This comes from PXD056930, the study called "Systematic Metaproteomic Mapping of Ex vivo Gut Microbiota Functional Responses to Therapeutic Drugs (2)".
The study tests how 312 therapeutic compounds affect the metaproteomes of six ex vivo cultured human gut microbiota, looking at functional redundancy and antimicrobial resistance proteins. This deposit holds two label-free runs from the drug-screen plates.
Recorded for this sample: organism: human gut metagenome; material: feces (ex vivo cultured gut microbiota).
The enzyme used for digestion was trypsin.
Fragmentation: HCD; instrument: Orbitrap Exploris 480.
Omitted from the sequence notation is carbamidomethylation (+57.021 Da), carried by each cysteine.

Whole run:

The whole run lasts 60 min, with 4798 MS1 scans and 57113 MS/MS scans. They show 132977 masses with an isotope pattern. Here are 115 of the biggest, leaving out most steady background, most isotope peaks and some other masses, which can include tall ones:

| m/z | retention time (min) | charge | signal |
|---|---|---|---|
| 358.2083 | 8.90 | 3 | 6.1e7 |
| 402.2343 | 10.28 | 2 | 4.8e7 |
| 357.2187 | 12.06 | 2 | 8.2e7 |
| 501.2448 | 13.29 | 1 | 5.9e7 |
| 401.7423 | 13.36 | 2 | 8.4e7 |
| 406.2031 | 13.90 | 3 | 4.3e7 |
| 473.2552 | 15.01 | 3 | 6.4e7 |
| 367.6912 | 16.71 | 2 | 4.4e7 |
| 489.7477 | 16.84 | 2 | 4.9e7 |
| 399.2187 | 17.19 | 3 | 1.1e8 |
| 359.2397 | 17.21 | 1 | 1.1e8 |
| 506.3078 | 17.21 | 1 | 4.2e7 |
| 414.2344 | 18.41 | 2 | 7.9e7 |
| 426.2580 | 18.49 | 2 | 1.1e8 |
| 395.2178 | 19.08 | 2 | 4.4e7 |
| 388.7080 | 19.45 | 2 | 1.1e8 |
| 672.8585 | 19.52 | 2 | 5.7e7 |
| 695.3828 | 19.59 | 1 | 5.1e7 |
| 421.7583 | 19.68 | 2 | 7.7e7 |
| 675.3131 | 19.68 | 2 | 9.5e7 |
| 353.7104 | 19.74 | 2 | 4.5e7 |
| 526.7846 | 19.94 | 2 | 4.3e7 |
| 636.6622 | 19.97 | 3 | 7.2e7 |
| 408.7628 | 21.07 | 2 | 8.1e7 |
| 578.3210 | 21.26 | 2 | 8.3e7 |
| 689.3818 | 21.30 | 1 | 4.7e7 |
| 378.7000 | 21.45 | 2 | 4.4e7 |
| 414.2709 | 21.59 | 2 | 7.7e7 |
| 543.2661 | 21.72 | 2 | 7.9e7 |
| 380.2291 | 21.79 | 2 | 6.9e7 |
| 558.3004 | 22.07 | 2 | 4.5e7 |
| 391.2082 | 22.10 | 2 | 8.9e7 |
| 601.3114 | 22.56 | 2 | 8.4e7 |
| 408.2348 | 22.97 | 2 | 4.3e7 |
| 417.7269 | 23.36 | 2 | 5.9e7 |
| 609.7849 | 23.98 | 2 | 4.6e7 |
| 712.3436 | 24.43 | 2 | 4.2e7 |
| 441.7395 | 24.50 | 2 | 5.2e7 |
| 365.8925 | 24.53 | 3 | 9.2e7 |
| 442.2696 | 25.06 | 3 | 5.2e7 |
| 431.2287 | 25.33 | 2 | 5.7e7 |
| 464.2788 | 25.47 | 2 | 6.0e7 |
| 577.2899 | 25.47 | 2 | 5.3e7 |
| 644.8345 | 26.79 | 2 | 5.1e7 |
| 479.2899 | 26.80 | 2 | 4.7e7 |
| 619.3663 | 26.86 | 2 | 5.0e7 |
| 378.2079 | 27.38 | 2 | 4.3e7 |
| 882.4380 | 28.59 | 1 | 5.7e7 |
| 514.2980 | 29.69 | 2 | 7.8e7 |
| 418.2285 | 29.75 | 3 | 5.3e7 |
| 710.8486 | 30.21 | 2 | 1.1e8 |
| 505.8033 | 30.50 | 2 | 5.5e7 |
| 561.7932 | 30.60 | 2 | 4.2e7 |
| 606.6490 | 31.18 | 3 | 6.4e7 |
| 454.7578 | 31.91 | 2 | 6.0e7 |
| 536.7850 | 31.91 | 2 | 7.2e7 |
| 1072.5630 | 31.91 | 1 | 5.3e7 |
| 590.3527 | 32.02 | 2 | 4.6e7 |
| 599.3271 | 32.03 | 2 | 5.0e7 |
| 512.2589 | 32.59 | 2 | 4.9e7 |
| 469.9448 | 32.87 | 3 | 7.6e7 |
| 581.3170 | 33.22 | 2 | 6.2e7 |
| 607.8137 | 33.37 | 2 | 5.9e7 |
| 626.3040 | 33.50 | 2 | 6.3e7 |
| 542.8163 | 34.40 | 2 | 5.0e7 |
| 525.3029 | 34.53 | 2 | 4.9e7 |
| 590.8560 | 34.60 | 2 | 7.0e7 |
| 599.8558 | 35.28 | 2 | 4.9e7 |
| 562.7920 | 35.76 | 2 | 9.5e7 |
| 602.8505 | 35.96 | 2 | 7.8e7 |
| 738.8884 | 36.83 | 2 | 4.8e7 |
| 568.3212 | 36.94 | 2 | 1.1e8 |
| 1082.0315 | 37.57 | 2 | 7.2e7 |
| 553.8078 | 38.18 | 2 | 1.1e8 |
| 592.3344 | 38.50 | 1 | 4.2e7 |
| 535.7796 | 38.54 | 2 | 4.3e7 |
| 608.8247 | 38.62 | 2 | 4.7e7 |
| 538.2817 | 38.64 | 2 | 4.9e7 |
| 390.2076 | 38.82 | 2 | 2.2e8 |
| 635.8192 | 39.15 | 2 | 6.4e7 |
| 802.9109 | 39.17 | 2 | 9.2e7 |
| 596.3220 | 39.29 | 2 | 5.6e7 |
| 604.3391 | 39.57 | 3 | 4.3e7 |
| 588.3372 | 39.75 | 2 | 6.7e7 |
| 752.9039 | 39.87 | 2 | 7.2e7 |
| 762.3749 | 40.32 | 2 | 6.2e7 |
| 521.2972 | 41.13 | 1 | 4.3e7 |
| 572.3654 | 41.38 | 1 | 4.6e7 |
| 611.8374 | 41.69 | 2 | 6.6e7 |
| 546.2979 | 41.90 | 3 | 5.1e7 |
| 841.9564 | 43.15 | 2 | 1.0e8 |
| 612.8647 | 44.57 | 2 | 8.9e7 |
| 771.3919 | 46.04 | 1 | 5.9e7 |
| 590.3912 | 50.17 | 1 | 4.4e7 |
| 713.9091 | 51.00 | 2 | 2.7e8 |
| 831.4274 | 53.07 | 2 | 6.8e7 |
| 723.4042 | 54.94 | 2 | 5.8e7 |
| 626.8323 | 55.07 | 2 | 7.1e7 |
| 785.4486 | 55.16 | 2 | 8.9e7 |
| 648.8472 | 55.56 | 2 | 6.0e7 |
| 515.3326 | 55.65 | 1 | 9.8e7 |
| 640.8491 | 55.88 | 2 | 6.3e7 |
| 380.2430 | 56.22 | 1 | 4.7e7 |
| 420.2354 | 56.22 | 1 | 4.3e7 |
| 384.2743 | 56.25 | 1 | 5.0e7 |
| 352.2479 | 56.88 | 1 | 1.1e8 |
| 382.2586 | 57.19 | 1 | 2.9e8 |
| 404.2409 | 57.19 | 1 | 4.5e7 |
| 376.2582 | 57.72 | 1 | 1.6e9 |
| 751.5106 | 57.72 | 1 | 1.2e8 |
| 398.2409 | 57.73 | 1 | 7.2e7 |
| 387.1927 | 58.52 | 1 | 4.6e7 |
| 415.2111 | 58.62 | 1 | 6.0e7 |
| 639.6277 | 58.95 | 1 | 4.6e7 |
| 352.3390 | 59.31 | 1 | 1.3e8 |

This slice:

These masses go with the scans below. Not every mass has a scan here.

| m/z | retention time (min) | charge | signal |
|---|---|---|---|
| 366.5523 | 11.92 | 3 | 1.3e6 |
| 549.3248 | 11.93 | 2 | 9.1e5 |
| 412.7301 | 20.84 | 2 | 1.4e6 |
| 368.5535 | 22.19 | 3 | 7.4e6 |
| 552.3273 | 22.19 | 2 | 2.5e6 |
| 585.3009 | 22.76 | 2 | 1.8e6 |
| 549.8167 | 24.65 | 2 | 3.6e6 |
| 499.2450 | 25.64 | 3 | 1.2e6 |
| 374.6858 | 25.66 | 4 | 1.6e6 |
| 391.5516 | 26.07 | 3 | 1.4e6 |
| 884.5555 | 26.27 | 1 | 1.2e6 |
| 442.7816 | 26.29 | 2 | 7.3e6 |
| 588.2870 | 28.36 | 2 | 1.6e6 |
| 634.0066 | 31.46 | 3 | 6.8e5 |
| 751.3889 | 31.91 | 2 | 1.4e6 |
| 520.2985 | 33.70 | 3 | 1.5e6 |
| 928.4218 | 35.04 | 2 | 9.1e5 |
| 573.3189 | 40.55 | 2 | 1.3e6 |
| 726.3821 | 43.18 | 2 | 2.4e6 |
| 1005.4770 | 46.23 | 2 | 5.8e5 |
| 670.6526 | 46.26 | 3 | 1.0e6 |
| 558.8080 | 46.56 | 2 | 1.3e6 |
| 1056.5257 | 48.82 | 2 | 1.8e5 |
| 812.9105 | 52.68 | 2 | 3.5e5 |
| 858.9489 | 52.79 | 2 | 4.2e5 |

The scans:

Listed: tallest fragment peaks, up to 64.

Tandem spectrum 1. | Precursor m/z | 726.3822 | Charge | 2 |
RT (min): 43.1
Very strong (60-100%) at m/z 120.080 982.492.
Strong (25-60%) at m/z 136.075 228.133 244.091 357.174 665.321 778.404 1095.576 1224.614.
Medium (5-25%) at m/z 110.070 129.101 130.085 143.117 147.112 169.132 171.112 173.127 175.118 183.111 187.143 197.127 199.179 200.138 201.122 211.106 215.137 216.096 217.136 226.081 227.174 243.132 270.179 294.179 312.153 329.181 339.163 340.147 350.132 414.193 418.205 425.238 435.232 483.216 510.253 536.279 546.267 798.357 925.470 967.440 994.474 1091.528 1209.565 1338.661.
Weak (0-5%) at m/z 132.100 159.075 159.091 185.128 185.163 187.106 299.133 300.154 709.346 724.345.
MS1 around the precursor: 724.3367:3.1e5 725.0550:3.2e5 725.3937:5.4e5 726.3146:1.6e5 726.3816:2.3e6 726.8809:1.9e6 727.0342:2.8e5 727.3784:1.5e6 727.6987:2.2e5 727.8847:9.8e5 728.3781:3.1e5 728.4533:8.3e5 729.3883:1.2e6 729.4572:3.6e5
Matched peaks: 175.118 = y1 +R, 435.232 = y3 +PY, 536.279 = y4 +T, 665.321 = y5 +E, 778.404 = y6 +I, 925.470 = y7 +F, 982.492 = y8 +G, 1095.576 = y9 +L, 1224.614 = y10 +E, 1338.661 = y11 +N, 228.133 = b2 +IN, 357.174 = b3 +E, 418.205 = y3-NH3, 211.106 = b2-NH3, 339.163 = b3-H2O, 340.147 = b3-NH3, 510.253 = b5-NH3, 200.138 = a2, 329.181 = a3, 143.117 = internal-LG-CO, 171.112 = internal-LG, 215.137 = internal-EL-CO, 216.096 = internal-NE-CO, 226.081 = internal-NE-H2O, 243.132 = internal-EL, 244.091 = internal-NE, 300.154 = internal-ELG, 414.193 = internal-NELG, 120.080 = immonium F, 136.075 = immonium Y
Best match: INELGFIETPYR - confident, 99%

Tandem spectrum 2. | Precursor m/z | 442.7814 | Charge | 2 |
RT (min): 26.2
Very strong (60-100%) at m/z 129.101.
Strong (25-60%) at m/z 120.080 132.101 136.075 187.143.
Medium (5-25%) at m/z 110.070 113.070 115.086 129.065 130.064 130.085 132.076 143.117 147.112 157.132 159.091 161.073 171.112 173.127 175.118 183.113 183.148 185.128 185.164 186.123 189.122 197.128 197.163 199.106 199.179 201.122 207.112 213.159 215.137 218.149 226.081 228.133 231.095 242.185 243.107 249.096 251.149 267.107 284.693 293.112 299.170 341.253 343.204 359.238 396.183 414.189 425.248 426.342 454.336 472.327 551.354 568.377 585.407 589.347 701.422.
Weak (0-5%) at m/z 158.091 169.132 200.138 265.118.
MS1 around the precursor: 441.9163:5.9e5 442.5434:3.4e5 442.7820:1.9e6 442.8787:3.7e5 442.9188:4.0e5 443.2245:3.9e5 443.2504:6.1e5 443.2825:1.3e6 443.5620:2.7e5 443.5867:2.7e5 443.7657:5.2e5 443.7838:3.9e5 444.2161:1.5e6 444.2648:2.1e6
Matched peaks: 132.101 = y1 +L, 189.122 = y2 +G, 242.185 = b2 +KI, 341.253 = b3 +V, 454.336 = b4 +I, 568.377 = b5 +N, 284.693 = b5++, 171.112 = y2-H2O, 299.170 = y3-H2O, 551.354 = b5-NH3, 426.342 = a4
Best match: KIVINQGL - probable, 90%

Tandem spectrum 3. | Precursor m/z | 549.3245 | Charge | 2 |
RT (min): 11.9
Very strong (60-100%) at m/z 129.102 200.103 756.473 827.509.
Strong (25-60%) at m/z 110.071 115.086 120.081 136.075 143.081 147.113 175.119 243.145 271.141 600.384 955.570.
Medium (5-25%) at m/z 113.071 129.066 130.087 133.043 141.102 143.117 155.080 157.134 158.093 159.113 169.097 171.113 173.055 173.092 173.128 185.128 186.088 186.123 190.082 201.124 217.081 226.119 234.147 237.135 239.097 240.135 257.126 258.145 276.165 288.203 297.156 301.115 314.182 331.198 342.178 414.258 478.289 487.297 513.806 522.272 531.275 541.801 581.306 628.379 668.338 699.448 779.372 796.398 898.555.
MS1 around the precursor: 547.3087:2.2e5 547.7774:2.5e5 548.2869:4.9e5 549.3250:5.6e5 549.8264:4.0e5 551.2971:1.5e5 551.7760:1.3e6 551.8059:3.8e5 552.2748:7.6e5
Matched peaks: 147.113 = y1 +K, 234.147 = y2 +S, 331.198 = y3 +P, 487.297 = y4 +R, 600.384 = y5 +I, 699.448 = y6 +V, 756.473 = y7 +G, 827.509 = y8 +A, 414.258 = y8++, 898.555 = y9 +A, 955.570 = y10 +G, 478.289 = y10++, 513.806 = y11++ +A, 143.081 = b2 +AA, 200.103 = b3 +G, 271.141 = b4 +A, 342.178 = b5 +A, 129.102 = y1-H2O, 130.087 = y1-NH3, 115.086 = a2, 243.145 = a4, 314.182 = a5, 129.066 = internal-AG, 257.126 = internal-GAAG
Best match: AAGAAGVIRPSK - confident, 99%

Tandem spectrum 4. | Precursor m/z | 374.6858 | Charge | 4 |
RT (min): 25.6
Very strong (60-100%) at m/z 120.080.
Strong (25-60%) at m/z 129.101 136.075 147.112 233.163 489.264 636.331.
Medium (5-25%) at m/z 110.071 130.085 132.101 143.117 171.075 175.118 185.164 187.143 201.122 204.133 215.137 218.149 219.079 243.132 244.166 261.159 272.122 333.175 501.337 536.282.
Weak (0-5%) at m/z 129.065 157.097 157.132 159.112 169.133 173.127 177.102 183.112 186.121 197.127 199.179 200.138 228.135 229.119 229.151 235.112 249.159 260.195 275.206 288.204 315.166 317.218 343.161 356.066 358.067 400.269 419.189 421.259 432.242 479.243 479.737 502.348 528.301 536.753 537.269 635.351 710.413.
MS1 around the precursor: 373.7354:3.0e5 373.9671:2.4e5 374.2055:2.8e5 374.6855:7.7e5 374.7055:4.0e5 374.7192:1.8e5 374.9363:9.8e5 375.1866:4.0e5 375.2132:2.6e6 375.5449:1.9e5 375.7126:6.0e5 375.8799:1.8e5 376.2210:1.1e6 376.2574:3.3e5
Matched peaks: 147.112 = y1 +K, 275.206 = y2 +K, 479.243 = y8++, 536.753 = y9++ +D, 261.159 = b2 +FL, 129.101 = y1-H2O, 130.085 = y1-NH3, 233.163 = a2, 110.071 = immonium H, 120.080 = immonium F, 136.075 = immonium Y
Best match: FLYDGPHDEFKK - probable, 90%

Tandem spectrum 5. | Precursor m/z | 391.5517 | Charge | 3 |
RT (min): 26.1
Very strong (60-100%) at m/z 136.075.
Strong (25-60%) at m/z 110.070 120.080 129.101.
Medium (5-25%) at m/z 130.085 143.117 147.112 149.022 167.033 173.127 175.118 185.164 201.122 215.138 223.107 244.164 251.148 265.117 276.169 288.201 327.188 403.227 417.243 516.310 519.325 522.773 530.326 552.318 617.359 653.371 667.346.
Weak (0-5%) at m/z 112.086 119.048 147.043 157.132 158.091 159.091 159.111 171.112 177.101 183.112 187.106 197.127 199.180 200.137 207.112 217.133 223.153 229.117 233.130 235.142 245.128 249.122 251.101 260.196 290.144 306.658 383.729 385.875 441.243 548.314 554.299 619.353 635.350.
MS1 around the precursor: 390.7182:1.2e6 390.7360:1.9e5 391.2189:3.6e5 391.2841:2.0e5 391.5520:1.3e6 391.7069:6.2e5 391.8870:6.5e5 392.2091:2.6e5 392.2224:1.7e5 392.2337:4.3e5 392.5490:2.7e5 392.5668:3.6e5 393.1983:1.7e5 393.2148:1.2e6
Matched peaks: 175.118 = y1 +R, 290.144 = y2 +D, 403.227 = y3 +I, 516.310 = y4 +I, 653.371 = y5 +H, 327.188 = y5++, 383.729 = y6++ +L, 441.243 = y7++ +D, 522.773 = y8++ +Y, 158.091 = y1-NH3, 385.875 = precursor-NH3+++, 110.070 = immonium H, 112.086 = immonium R-NH3, 136.075 = immonium Y
Best match: KYDLHIIDR - confident, 99%

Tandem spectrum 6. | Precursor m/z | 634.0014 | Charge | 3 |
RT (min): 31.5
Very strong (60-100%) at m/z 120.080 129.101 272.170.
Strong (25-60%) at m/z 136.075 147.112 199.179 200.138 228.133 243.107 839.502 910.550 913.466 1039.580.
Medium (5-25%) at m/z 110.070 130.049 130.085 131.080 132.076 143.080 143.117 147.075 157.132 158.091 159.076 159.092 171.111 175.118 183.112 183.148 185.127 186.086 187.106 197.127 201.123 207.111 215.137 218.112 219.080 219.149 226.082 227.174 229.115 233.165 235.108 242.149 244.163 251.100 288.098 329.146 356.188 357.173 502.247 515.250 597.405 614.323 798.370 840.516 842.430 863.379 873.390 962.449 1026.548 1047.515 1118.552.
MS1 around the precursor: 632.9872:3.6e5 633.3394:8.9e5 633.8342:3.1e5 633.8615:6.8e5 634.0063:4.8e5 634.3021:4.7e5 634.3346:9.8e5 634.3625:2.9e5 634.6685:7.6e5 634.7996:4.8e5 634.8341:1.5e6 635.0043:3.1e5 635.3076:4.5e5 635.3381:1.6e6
Matched peaks: -
Best match: unknown

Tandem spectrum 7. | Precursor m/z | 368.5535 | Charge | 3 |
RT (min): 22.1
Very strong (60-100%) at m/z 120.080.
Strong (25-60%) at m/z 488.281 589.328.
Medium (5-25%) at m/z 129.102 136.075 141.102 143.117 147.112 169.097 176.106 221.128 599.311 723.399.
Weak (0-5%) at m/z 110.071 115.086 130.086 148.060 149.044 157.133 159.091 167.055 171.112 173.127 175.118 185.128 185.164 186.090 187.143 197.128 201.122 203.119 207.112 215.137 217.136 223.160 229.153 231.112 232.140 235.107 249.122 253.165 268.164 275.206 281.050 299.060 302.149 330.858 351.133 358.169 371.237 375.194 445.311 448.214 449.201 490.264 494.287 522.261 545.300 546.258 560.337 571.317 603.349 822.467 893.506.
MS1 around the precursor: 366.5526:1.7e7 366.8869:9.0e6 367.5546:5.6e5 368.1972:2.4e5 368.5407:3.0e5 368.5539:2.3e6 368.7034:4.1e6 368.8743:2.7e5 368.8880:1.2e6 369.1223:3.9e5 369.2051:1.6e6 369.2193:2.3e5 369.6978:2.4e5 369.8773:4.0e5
Matched peaks: 147.112 = y1 +K, 275.206 = y2 +K, 445.311 = y4 +AV, 223.160 = y4++, 560.337 = y5 +D, 723.399 = y6 +Y, 822.467 = y7 +V, 893.506 = y8 +A, 330.858 = y9+++ +P, 129.102 = y1-H2O, 130.086 = y1-NH3, 136.075 = immonium Y
Best match: IPAVYDAVKK - probable, 90%

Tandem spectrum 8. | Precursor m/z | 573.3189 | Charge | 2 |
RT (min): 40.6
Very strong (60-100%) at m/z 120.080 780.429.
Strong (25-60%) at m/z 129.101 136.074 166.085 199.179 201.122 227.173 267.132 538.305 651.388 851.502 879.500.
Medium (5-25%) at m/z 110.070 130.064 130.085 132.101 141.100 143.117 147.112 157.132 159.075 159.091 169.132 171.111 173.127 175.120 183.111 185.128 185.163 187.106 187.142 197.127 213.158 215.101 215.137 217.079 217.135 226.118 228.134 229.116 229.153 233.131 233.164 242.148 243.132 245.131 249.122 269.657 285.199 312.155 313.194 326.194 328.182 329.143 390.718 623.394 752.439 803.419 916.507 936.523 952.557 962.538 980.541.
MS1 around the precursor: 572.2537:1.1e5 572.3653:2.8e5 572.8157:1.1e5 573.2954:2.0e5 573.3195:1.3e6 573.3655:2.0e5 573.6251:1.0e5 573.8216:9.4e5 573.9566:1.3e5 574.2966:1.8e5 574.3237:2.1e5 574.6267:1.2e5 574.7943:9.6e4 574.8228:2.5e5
Matched peaks: 166.085 = y1 +F, 267.132 = y2 +T, 313.194 = b3 +RGV, 538.305 = b5 +PQ, 269.657 = b5++, 651.388 = b6 +I, 326.194 = b6++, 780.429 = b7 +E, 390.718 = b7++, 879.500 = b8 +V, 980.541 = b9 +T, 249.122 = y2-H2O, 962.538 = b9-H2O, 285.199 = a3, 623.394 = a6, 752.439 = a7, 851.502 = a8, 120.080 = immonium F
Best match: RGVPQIEVTF - confident, 99%

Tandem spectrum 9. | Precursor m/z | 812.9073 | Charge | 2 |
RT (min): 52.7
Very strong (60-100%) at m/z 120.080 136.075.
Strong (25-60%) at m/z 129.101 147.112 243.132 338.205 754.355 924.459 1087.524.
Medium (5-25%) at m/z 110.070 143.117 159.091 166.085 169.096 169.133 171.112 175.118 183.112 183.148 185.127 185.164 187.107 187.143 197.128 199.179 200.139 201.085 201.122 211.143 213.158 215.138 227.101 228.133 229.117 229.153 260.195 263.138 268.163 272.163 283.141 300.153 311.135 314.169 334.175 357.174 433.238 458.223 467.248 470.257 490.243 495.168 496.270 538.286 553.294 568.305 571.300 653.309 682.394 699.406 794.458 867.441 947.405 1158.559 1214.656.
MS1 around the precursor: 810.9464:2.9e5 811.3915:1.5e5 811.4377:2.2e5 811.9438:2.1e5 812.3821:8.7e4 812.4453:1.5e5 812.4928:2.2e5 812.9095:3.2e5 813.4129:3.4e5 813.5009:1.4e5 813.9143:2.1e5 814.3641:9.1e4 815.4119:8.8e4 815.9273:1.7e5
Matched peaks: 147.112 = y1 +K, 260.195 = y2 +I, 490.243 = y4 +DD, 653.309 = y5 +Y, 754.355 = y6 +T, 867.441 = y7 +I, 924.459 = y8 +G, 1087.524 = y9 +Y, 1158.559 = y10 +A, 338.205 = b3 +[Gln->pyro-Glu]-QIL, 467.248 = b4 +E, 538.286 = b5 +A, 129.101 = y1-H2O, 197.128 = a2, 314.169 = internal-LEA, 334.175 = internal-YGI, 495.168 = internal-TYDD, 136.075 = immonium Y
Best match: [Gln->pyro-Glu]-QILEAYGITYDDIK - confident, 99%

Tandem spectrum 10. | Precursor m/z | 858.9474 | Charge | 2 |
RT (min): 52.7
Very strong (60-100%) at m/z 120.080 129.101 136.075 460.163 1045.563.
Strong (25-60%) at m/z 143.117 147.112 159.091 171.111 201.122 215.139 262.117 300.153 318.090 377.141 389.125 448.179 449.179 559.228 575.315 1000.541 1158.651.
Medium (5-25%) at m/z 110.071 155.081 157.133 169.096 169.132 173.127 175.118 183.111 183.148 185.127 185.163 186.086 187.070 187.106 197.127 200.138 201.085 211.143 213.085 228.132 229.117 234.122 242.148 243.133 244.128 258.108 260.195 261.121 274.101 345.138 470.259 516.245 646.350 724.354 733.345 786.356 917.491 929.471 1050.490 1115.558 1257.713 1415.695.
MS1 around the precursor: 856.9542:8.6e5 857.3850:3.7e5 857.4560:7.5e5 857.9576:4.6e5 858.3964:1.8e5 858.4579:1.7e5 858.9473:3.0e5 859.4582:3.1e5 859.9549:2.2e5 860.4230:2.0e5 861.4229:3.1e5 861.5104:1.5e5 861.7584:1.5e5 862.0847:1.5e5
Matched peaks: 147.112 = y1 +K, 260.195 = y2 +L, 575.315 = y4 +WE, 646.350 = y5 +A, 917.491 = y8 +SAL, 1045.563 = y10 +GA, 1158.651 = y11 +L, 1257.713 = y12 +V, 318.090 = b3 +DSD, 389.125 = b4 +A, 460.163 = b5 +A, 559.228 = b6 +V, 129.101 = y1-H2O, 242.148 = internal-AAV, 258.108 = internal-DAA, 274.101 = internal-SDA, 345.138 = internal-SDAA, 159.091 = immonium W
Best match: DSDAAVLGASALAWELK - confident, 99%

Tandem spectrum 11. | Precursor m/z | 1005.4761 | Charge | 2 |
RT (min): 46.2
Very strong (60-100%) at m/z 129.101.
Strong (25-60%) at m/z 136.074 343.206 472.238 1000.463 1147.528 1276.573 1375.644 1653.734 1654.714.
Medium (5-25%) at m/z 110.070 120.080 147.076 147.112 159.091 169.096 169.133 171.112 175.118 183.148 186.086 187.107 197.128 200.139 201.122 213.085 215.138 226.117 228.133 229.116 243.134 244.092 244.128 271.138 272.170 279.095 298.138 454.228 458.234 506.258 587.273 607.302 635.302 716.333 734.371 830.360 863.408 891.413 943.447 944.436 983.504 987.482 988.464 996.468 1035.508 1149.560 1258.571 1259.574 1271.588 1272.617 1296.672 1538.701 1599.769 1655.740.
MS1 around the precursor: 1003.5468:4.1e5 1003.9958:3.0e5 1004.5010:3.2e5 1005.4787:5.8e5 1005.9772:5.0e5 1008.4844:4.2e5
Matched peaks: 175.118 = y1 +R, 272.170 = y2 +P, 343.206 = y3 +A, 458.234 = y4 +D, 587.273 = y5 +E, 830.360 = y7 +NE, 943.447 = y8 +L, 1000.463 = y9 +G, 1147.528 = y10 +F, 1276.573 = y11 +E, 1375.644 = y12 +V, 1538.701 = y13 +Y, 1653.734 = y14 +D, 891.413 = y15++ +K, 229.116 = b2 +DL, 472.238 = b4 +KD, 635.302 = b5 +Y, 734.371 = b6 +V, 863.408 = b7 +E, 1258.571 = y11-H2O, 454.228 = b4-H2O, 201.122 = a2, 607.302 = a5, 996.468 = precursor-H2O++, 169.096 = internal-AP, 171.112 = internal-GL, 200.139 = internal-LN-CO, 228.133 = internal-LN, 244.092 = internal-NE, 244.128 = internal-KD, 279.095 = internal-DY, 506.258 = internal-KDYV, 120.080 = immonium F, 136.074 = immonium Y, 1259.574 = y11-H2O iso1
Best match: DLKDYVEFGLNEEDAPR - confident, 99%

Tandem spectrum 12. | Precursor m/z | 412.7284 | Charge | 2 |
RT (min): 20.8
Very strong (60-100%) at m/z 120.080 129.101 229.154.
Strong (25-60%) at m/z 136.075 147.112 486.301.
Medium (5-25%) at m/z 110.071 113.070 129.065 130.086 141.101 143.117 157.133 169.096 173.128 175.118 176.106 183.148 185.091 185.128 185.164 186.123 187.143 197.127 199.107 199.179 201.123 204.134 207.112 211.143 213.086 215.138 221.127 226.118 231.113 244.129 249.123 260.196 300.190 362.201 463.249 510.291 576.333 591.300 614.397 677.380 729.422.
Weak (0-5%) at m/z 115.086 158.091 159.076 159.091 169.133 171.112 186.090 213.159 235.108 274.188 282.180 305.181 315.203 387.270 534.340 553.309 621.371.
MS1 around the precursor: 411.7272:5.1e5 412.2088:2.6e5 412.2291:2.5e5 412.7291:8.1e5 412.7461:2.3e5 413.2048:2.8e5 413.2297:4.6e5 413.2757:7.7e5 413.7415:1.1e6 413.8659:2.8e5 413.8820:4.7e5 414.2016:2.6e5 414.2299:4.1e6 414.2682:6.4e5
Matched peaks: 147.112 = y1 +K, 204.134 = y2 +G, 305.181 = y3 +T, 576.333 = y6 +LTG, 677.380 = y7 +T, 249.123 = b2 +FT, 362.201 = b3 +L, 463.249 = b4 +T, 129.101 = y1-H2O, 130.086 = y1-NH3, 186.123 = y2-H2O, 231.113 = b2-H2O, 221.127 = a2, 120.080 = immonium F
Best match: FTLTGTGK - probable, 95%

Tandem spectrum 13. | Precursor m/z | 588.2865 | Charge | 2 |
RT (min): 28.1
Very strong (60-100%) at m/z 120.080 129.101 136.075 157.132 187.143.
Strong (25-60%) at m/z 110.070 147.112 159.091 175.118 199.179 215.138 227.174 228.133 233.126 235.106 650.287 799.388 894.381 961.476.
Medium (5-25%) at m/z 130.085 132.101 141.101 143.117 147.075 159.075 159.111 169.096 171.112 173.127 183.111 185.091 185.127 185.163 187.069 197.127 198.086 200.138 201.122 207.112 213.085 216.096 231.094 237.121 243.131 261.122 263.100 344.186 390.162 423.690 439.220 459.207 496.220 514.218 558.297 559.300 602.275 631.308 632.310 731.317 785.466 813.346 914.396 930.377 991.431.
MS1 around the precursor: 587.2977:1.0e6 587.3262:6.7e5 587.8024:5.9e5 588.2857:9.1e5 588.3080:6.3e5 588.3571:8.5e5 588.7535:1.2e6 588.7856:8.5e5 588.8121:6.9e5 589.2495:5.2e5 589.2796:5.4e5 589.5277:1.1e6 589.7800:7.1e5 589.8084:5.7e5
Matched peaks: 147.112 = y1 +K, 439.220 = y3 +YE, 602.275 = y4 +Y, 731.317 = y5 +E, 894.381 = y6 +Y, 991.431 = y7 +P, 496.220 = y7++, 185.127 = b2 +AI, 129.101 = y1-H2O, 130.085 = y1-NH3, 157.132 = a2, 390.162 = internal-PYE, 136.075 = immonium Y
Best match: AIPYEYYEK - probable, 95%

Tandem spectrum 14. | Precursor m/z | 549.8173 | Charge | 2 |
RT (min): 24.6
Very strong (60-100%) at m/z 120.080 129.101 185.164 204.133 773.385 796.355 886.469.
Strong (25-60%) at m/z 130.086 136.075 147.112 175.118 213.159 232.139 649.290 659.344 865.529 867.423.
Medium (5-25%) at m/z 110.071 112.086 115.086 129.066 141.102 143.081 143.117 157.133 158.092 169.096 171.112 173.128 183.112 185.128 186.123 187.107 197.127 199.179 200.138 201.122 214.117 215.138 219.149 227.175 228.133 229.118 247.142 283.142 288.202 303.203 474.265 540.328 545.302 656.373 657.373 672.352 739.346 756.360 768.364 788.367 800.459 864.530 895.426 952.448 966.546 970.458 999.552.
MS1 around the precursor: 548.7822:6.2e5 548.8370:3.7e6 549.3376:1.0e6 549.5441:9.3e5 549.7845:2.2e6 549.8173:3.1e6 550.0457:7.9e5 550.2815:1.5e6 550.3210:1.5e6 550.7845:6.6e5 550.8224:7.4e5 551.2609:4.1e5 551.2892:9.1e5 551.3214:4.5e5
Matched peaks: 175.118 = y1 +R, 288.202 = y2 +I, 474.265 = y4 +GE, 545.302 = y5 +A, 659.344 = y6 +N, 773.385 = y7 +N, 886.469 = y8 +L, 999.552 = y9 +L, 213.159 = b2 +VL, 158.092 = y1-NH3, 756.360 = y7-NH3, 185.164 = a2, 112.086 = immonium R-NH3
Best match: VLLNNAGEIR - confident, 99%

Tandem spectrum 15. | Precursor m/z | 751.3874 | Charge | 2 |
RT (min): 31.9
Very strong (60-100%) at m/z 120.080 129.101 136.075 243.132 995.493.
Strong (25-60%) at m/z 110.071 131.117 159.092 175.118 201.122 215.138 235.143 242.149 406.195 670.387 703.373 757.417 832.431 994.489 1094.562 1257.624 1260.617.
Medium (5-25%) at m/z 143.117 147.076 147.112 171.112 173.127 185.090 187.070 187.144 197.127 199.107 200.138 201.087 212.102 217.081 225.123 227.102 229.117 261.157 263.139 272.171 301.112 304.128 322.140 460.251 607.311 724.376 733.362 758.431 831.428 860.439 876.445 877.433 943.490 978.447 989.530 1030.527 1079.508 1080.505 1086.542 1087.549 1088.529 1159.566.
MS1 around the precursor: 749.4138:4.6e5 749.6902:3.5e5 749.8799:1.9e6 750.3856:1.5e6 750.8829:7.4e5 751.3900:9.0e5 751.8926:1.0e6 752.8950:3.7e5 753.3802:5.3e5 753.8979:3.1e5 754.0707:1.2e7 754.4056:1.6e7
Matched peaks: 147.112 = y1 +K, 261.157 = y3 +GG, 460.251 = y5 +AQ, 670.387 = y7 +PL, 757.417 = y8 +S, 943.490 = y9 +W, 1030.527 = y10 +S, 1159.566 = y11 +E, 1260.617 = y12 +T, 242.149 = b2 +IQ, 129.101 = y1-H2O, 225.123 = b2-NH3, 159.092 = immonium W
Best match: IQTESWSPLAQGGK - confident, 99%
Probable second peptide in the scan: IEYVYQSAEQLR (2+, m/z 749.88): 175.118 = y1, 243.132 = b2, 406.195 = b3, 703.373 = y6, 831.428 = y7, 994.489 = y8

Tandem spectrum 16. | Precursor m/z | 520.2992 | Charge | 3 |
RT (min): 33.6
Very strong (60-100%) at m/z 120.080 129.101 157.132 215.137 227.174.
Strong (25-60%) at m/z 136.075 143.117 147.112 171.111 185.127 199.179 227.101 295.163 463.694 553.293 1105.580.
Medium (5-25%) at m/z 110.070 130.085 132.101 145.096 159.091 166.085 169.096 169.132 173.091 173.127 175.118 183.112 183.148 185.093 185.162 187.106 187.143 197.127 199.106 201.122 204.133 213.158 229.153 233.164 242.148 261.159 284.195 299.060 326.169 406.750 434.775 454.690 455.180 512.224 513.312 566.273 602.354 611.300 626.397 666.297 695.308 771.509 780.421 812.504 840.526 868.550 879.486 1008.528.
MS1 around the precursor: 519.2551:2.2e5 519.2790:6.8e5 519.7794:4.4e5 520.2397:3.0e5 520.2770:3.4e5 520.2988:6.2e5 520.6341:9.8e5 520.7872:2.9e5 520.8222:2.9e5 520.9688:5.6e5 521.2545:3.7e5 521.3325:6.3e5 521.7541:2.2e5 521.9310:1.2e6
Matched peaks: 147.112 = y1 +K, 204.133 = y2 +G, 780.421 = y7, 879.486 = y8 +V, 1008.528 = y9 +E, 1105.580 = y10 +P, 553.293 = y10++, 185.127 = b2 +AI, 284.195 = b3 +V, 129.101 = y1-H2O, 130.085 = y1-NH3, 187.106 = y2-NH3, 157.132 = a2, 326.169 = internal-VPE, 611.300 = internal-PEVGEV, 136.075 = immonium Y
Best match: AIVAVPEVGEVYKGK - confident, 99%

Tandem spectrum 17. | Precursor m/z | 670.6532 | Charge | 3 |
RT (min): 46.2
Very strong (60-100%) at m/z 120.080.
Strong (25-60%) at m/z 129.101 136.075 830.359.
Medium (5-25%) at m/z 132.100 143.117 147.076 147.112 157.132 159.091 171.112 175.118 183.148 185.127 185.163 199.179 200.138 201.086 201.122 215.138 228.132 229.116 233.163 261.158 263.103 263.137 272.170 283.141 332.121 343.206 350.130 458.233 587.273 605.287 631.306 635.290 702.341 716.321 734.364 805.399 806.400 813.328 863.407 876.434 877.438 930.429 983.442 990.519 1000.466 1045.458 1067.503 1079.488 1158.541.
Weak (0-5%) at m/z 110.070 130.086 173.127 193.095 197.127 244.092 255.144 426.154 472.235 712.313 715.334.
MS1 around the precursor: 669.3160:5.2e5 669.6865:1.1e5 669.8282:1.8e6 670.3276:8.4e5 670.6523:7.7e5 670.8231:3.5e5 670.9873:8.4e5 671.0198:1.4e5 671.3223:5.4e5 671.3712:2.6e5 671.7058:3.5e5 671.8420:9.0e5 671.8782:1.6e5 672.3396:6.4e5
The same neutral mass as scan 11, at another charge and at about the same time. Recurring here: scan 11's b7, y1, y2, y3, y4, y5, y7 and y9.
Matched peaks: 175.118 = y1 +R, 272.170 = y2 +P, 343.206 = y3 +A, 458.233 = y4 +D, 587.273 = y5 +E, 716.321 = y6 +E, 830.359 = y7 +N, 1000.466 = y9 +GL, 229.116 = b2 +DL, 472.235 = b4 +KD, 635.290 = b5 +Y, 734.364 = b6 +V, 863.407 = b7 +E, 1067.503 = b9 +FG, 255.144 = y2-NH3, 813.328 = y7-NH3, 983.442 = y9-NH3, 201.122 = a2, 143.117 = internal-GL-CO, 171.112 = internal-GL, 200.138 = internal-LN-CO, 228.132 = internal-LN, 244.092 = internal-NE, 263.137 = internal-YV, 120.080 = immonium F, 136.075 = immonium Y
Best match: DLKDYVEFGLNEEDAPR - confident, 99%

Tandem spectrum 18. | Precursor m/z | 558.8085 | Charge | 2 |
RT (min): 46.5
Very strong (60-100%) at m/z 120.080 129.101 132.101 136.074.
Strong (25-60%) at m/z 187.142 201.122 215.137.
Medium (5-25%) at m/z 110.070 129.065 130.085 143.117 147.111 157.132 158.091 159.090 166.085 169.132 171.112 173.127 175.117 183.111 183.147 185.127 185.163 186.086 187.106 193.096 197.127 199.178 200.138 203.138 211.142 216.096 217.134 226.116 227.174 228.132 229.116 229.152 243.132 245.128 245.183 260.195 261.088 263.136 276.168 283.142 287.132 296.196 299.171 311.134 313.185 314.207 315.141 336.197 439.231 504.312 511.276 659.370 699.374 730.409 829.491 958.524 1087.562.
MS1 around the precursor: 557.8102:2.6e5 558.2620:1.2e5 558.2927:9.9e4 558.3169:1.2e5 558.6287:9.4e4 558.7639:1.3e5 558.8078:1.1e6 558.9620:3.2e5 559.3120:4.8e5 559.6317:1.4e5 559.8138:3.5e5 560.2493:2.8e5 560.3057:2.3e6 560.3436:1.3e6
Matched peaks: 132.101 = y1 +L, 203.138 = y2 +A, 276.168 = b2 +FK, 439.231 = b3 +Y, 699.374 = b5 +FL, 185.127 = y2-H2O, 313.185 = y3-H2O, 287.132 = internal-SQA, 120.080 = immonium F, 136.074 = immonium Y
Best match: FKYFLSQAL - possible, 60%; another sequence or form - possible, 40%

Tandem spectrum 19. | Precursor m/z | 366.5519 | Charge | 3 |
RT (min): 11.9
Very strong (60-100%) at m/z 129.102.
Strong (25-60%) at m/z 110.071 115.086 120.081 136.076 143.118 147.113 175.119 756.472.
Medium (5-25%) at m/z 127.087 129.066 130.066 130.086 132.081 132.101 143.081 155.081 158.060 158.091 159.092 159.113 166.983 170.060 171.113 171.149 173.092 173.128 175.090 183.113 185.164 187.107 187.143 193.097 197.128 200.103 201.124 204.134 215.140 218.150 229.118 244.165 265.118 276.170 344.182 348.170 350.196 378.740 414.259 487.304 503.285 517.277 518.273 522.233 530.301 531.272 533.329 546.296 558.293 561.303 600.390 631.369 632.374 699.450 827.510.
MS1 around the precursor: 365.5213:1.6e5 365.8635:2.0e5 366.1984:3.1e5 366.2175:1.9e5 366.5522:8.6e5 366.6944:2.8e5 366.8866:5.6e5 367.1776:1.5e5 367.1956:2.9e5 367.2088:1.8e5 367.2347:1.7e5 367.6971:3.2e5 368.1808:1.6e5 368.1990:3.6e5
Same neutral mass as scan 3, in a different charge state and at about the same time. Recurring here: that scan's b3, y1, y4, y5, y6, y7, y8 and y8++.
Matched peaks: 147.113 = y1 +K, 487.304 = y4 +RPS, 600.390 = y5 +I, 699.450 = y6 +V, 756.472 = y7 +G, 378.740 = y7++, 827.510 = y8 +A, 414.259 = y8++, 143.081 = b2 +AA, 200.103 = b3 +G, 129.102 = y1-H2O, 130.086 = y1-NH3, 115.086 = a2
Best match: AAGAAGVIRPSK - confident, 99%

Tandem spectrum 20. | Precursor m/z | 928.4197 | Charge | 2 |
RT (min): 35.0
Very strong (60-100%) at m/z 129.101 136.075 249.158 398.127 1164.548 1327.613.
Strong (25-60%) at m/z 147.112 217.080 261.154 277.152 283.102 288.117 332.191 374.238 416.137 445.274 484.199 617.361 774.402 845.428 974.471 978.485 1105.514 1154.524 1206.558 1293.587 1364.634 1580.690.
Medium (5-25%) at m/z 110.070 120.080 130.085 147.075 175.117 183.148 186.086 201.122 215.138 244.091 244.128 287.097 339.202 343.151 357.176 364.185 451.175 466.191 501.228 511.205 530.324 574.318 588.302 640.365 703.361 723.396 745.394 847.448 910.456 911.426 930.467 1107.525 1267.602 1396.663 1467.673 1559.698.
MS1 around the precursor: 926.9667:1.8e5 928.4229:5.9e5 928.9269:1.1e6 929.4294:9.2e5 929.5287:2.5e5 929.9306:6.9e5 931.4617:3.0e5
Matched peaks: 147.112 = y1 +K, 261.154 = y2 +N, 374.238 = y3 +I, 530.324 = y5 +GV, 617.361 = y6 +S, 847.448 = y8 +TE, 978.485 = y9 +M, 1107.525 = y10 +E, 1164.548 = y11 +G, 1327.613 = y12 +Y, 416.137 = b4, 129.101 = y1-H2O, 130.085 = y1-NH3, 244.128 = y2-NH3, 283.102 = b3-H2O, 398.127 = b4-H2O, 511.205 = b5-H2O, 287.097 = internal-GND, 136.075 = immonium Y
Best match: EGNDLYGEMTESGVINK - confident, 99%

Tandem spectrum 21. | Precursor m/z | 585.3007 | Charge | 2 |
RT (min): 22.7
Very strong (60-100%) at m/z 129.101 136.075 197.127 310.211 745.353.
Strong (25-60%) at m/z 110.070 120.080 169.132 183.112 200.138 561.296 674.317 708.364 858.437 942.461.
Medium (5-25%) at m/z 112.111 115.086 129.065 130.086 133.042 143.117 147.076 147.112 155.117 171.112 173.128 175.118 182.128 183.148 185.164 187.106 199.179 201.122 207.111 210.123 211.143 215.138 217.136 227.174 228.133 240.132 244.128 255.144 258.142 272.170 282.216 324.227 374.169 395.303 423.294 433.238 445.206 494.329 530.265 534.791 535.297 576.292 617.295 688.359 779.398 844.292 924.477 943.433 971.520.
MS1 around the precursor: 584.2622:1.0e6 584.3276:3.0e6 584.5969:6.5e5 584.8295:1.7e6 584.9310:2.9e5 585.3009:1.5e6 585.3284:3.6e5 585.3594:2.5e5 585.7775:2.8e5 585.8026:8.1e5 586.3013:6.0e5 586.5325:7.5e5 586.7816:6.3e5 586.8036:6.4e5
Matched peaks: 147.112 = y1 +K, 433.238 = y4 +GTQ, 561.296 = y6 +GA, 708.364 = y7 +F, 779.398 = y8 +A, 942.461 = y9 +Y, 228.133 = b2 +QV, 129.101 = y1-H2O, 130.086 = y1-NH3, 258.142 = y2-NH3, 244.128 = y5-NH3++, 210.123 = b2-H2O, 374.169 = b3-NH3, 445.206 = b4-NH3, 200.138 = a2, 576.292 = precursor-H2O++, 120.080 = immonium F, 136.075 = immonium Y
Best match: QVYAFGAGTQK - confident, 99%

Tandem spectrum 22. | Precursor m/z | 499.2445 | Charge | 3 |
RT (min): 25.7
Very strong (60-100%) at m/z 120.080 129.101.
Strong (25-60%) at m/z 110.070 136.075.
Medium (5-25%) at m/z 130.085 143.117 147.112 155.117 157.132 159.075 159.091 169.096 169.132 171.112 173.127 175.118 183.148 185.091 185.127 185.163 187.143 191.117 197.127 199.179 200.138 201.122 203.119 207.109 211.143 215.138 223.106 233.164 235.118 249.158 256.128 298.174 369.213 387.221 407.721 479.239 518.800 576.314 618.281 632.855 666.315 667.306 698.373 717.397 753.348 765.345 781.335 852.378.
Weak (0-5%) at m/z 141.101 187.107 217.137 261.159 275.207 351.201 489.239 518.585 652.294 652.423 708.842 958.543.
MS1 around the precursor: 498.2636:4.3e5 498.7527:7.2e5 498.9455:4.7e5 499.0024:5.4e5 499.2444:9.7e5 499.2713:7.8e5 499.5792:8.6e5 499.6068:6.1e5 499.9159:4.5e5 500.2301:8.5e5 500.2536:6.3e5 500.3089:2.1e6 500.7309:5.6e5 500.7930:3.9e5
The same neutral mass as scan 4, in a different charge state and at about the same time. Recurring here: that scan's b2, y1, y2 and y8++.
Matched peaks: 147.112 = y1 +K, 275.207 = y2 +K, 479.239 = y8++, 618.281 = y10++ +YD, 261.159 = b2 +FL, 129.101 = y1-H2O, 130.085 = y1-NH3, 666.315 = b11-H2O++, 233.164 = a2, 110.070 = immonium H, 120.080 = immonium F, 136.075 = immonium Y
Best match: FLYDGPHDEFKK - probable, 90%

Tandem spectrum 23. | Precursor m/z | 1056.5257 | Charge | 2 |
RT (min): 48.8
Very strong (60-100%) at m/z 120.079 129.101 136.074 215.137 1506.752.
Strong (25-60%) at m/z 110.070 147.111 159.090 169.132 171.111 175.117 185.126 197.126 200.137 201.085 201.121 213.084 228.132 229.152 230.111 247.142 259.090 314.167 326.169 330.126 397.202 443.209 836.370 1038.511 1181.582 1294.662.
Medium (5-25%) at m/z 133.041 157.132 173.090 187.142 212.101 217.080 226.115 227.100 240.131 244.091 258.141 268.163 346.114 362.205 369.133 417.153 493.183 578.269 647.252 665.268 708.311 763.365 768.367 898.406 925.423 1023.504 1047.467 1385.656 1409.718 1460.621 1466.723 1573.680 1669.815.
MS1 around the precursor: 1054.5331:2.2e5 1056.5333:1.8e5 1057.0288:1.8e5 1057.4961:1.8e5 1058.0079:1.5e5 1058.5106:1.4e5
Matched peaks: 147.111 = y1 +K, 397.202 = y3 +SY, 1181.582 = y11, 1294.662 = y12 +L, 1506.752 = y14 +PD, 1669.815 = y15 +Y, 185.126 = b2 +IA, 314.167 = b3 +E, 443.209 = b4 +E, 129.101 = y1-H2O, 157.132 = a2, 212.101 = internal-SAA-H2O, 230.111 = internal-SAA, 326.169 = internal-PDL, 330.126 = internal-AEE, 136.074 = immonium Y
Best match: IAEEYPDLSAADLDLVSYK - probable, 90%

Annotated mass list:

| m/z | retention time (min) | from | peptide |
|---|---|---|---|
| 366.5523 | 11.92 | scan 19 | AAGAAGVIRPSK |
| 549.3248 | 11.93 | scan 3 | AAGAAGVIRPSK |
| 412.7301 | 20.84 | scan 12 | FTLTGTGK |
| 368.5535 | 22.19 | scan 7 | IPAVYDAVKK |
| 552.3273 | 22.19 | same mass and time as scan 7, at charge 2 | IPAVYDAVKK |
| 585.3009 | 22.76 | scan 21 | QVYAFGAGTQK |
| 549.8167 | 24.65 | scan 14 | VLLNNAGEIR |
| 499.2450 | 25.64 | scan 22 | FLYDGPHDEFKK |
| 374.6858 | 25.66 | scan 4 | FLYDGPHDEFKK |
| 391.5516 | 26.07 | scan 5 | KYDLHIIDR |
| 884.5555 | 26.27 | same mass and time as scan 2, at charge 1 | KIVINQGL |
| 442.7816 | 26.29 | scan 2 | KIVINQGL |
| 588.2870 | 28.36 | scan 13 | AIPYEYYEK |
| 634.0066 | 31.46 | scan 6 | no label |
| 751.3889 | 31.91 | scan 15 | IQTESWSPLAQGGK |
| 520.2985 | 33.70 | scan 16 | AIVAVPEVGEVYKGK |
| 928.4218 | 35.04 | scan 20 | EGNDLYGEMTESGVINK |
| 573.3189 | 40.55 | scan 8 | RGVPQIEVTF |
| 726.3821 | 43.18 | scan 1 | INELGFIETPYR |
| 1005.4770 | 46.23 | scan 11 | DLKDYVEFGLNEEDAPR |
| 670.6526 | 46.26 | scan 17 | DLKDYVEFGLNEEDAPR |
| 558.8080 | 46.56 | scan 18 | FKYFLSQAL (uncertain) |
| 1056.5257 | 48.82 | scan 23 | IAEEYPDLSAADLDLVSYK |
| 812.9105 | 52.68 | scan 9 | [Gln->pyro-Glu]-QILEAYGITYDDIK |
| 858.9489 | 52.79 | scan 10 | DSDAAVLGASALAWELK |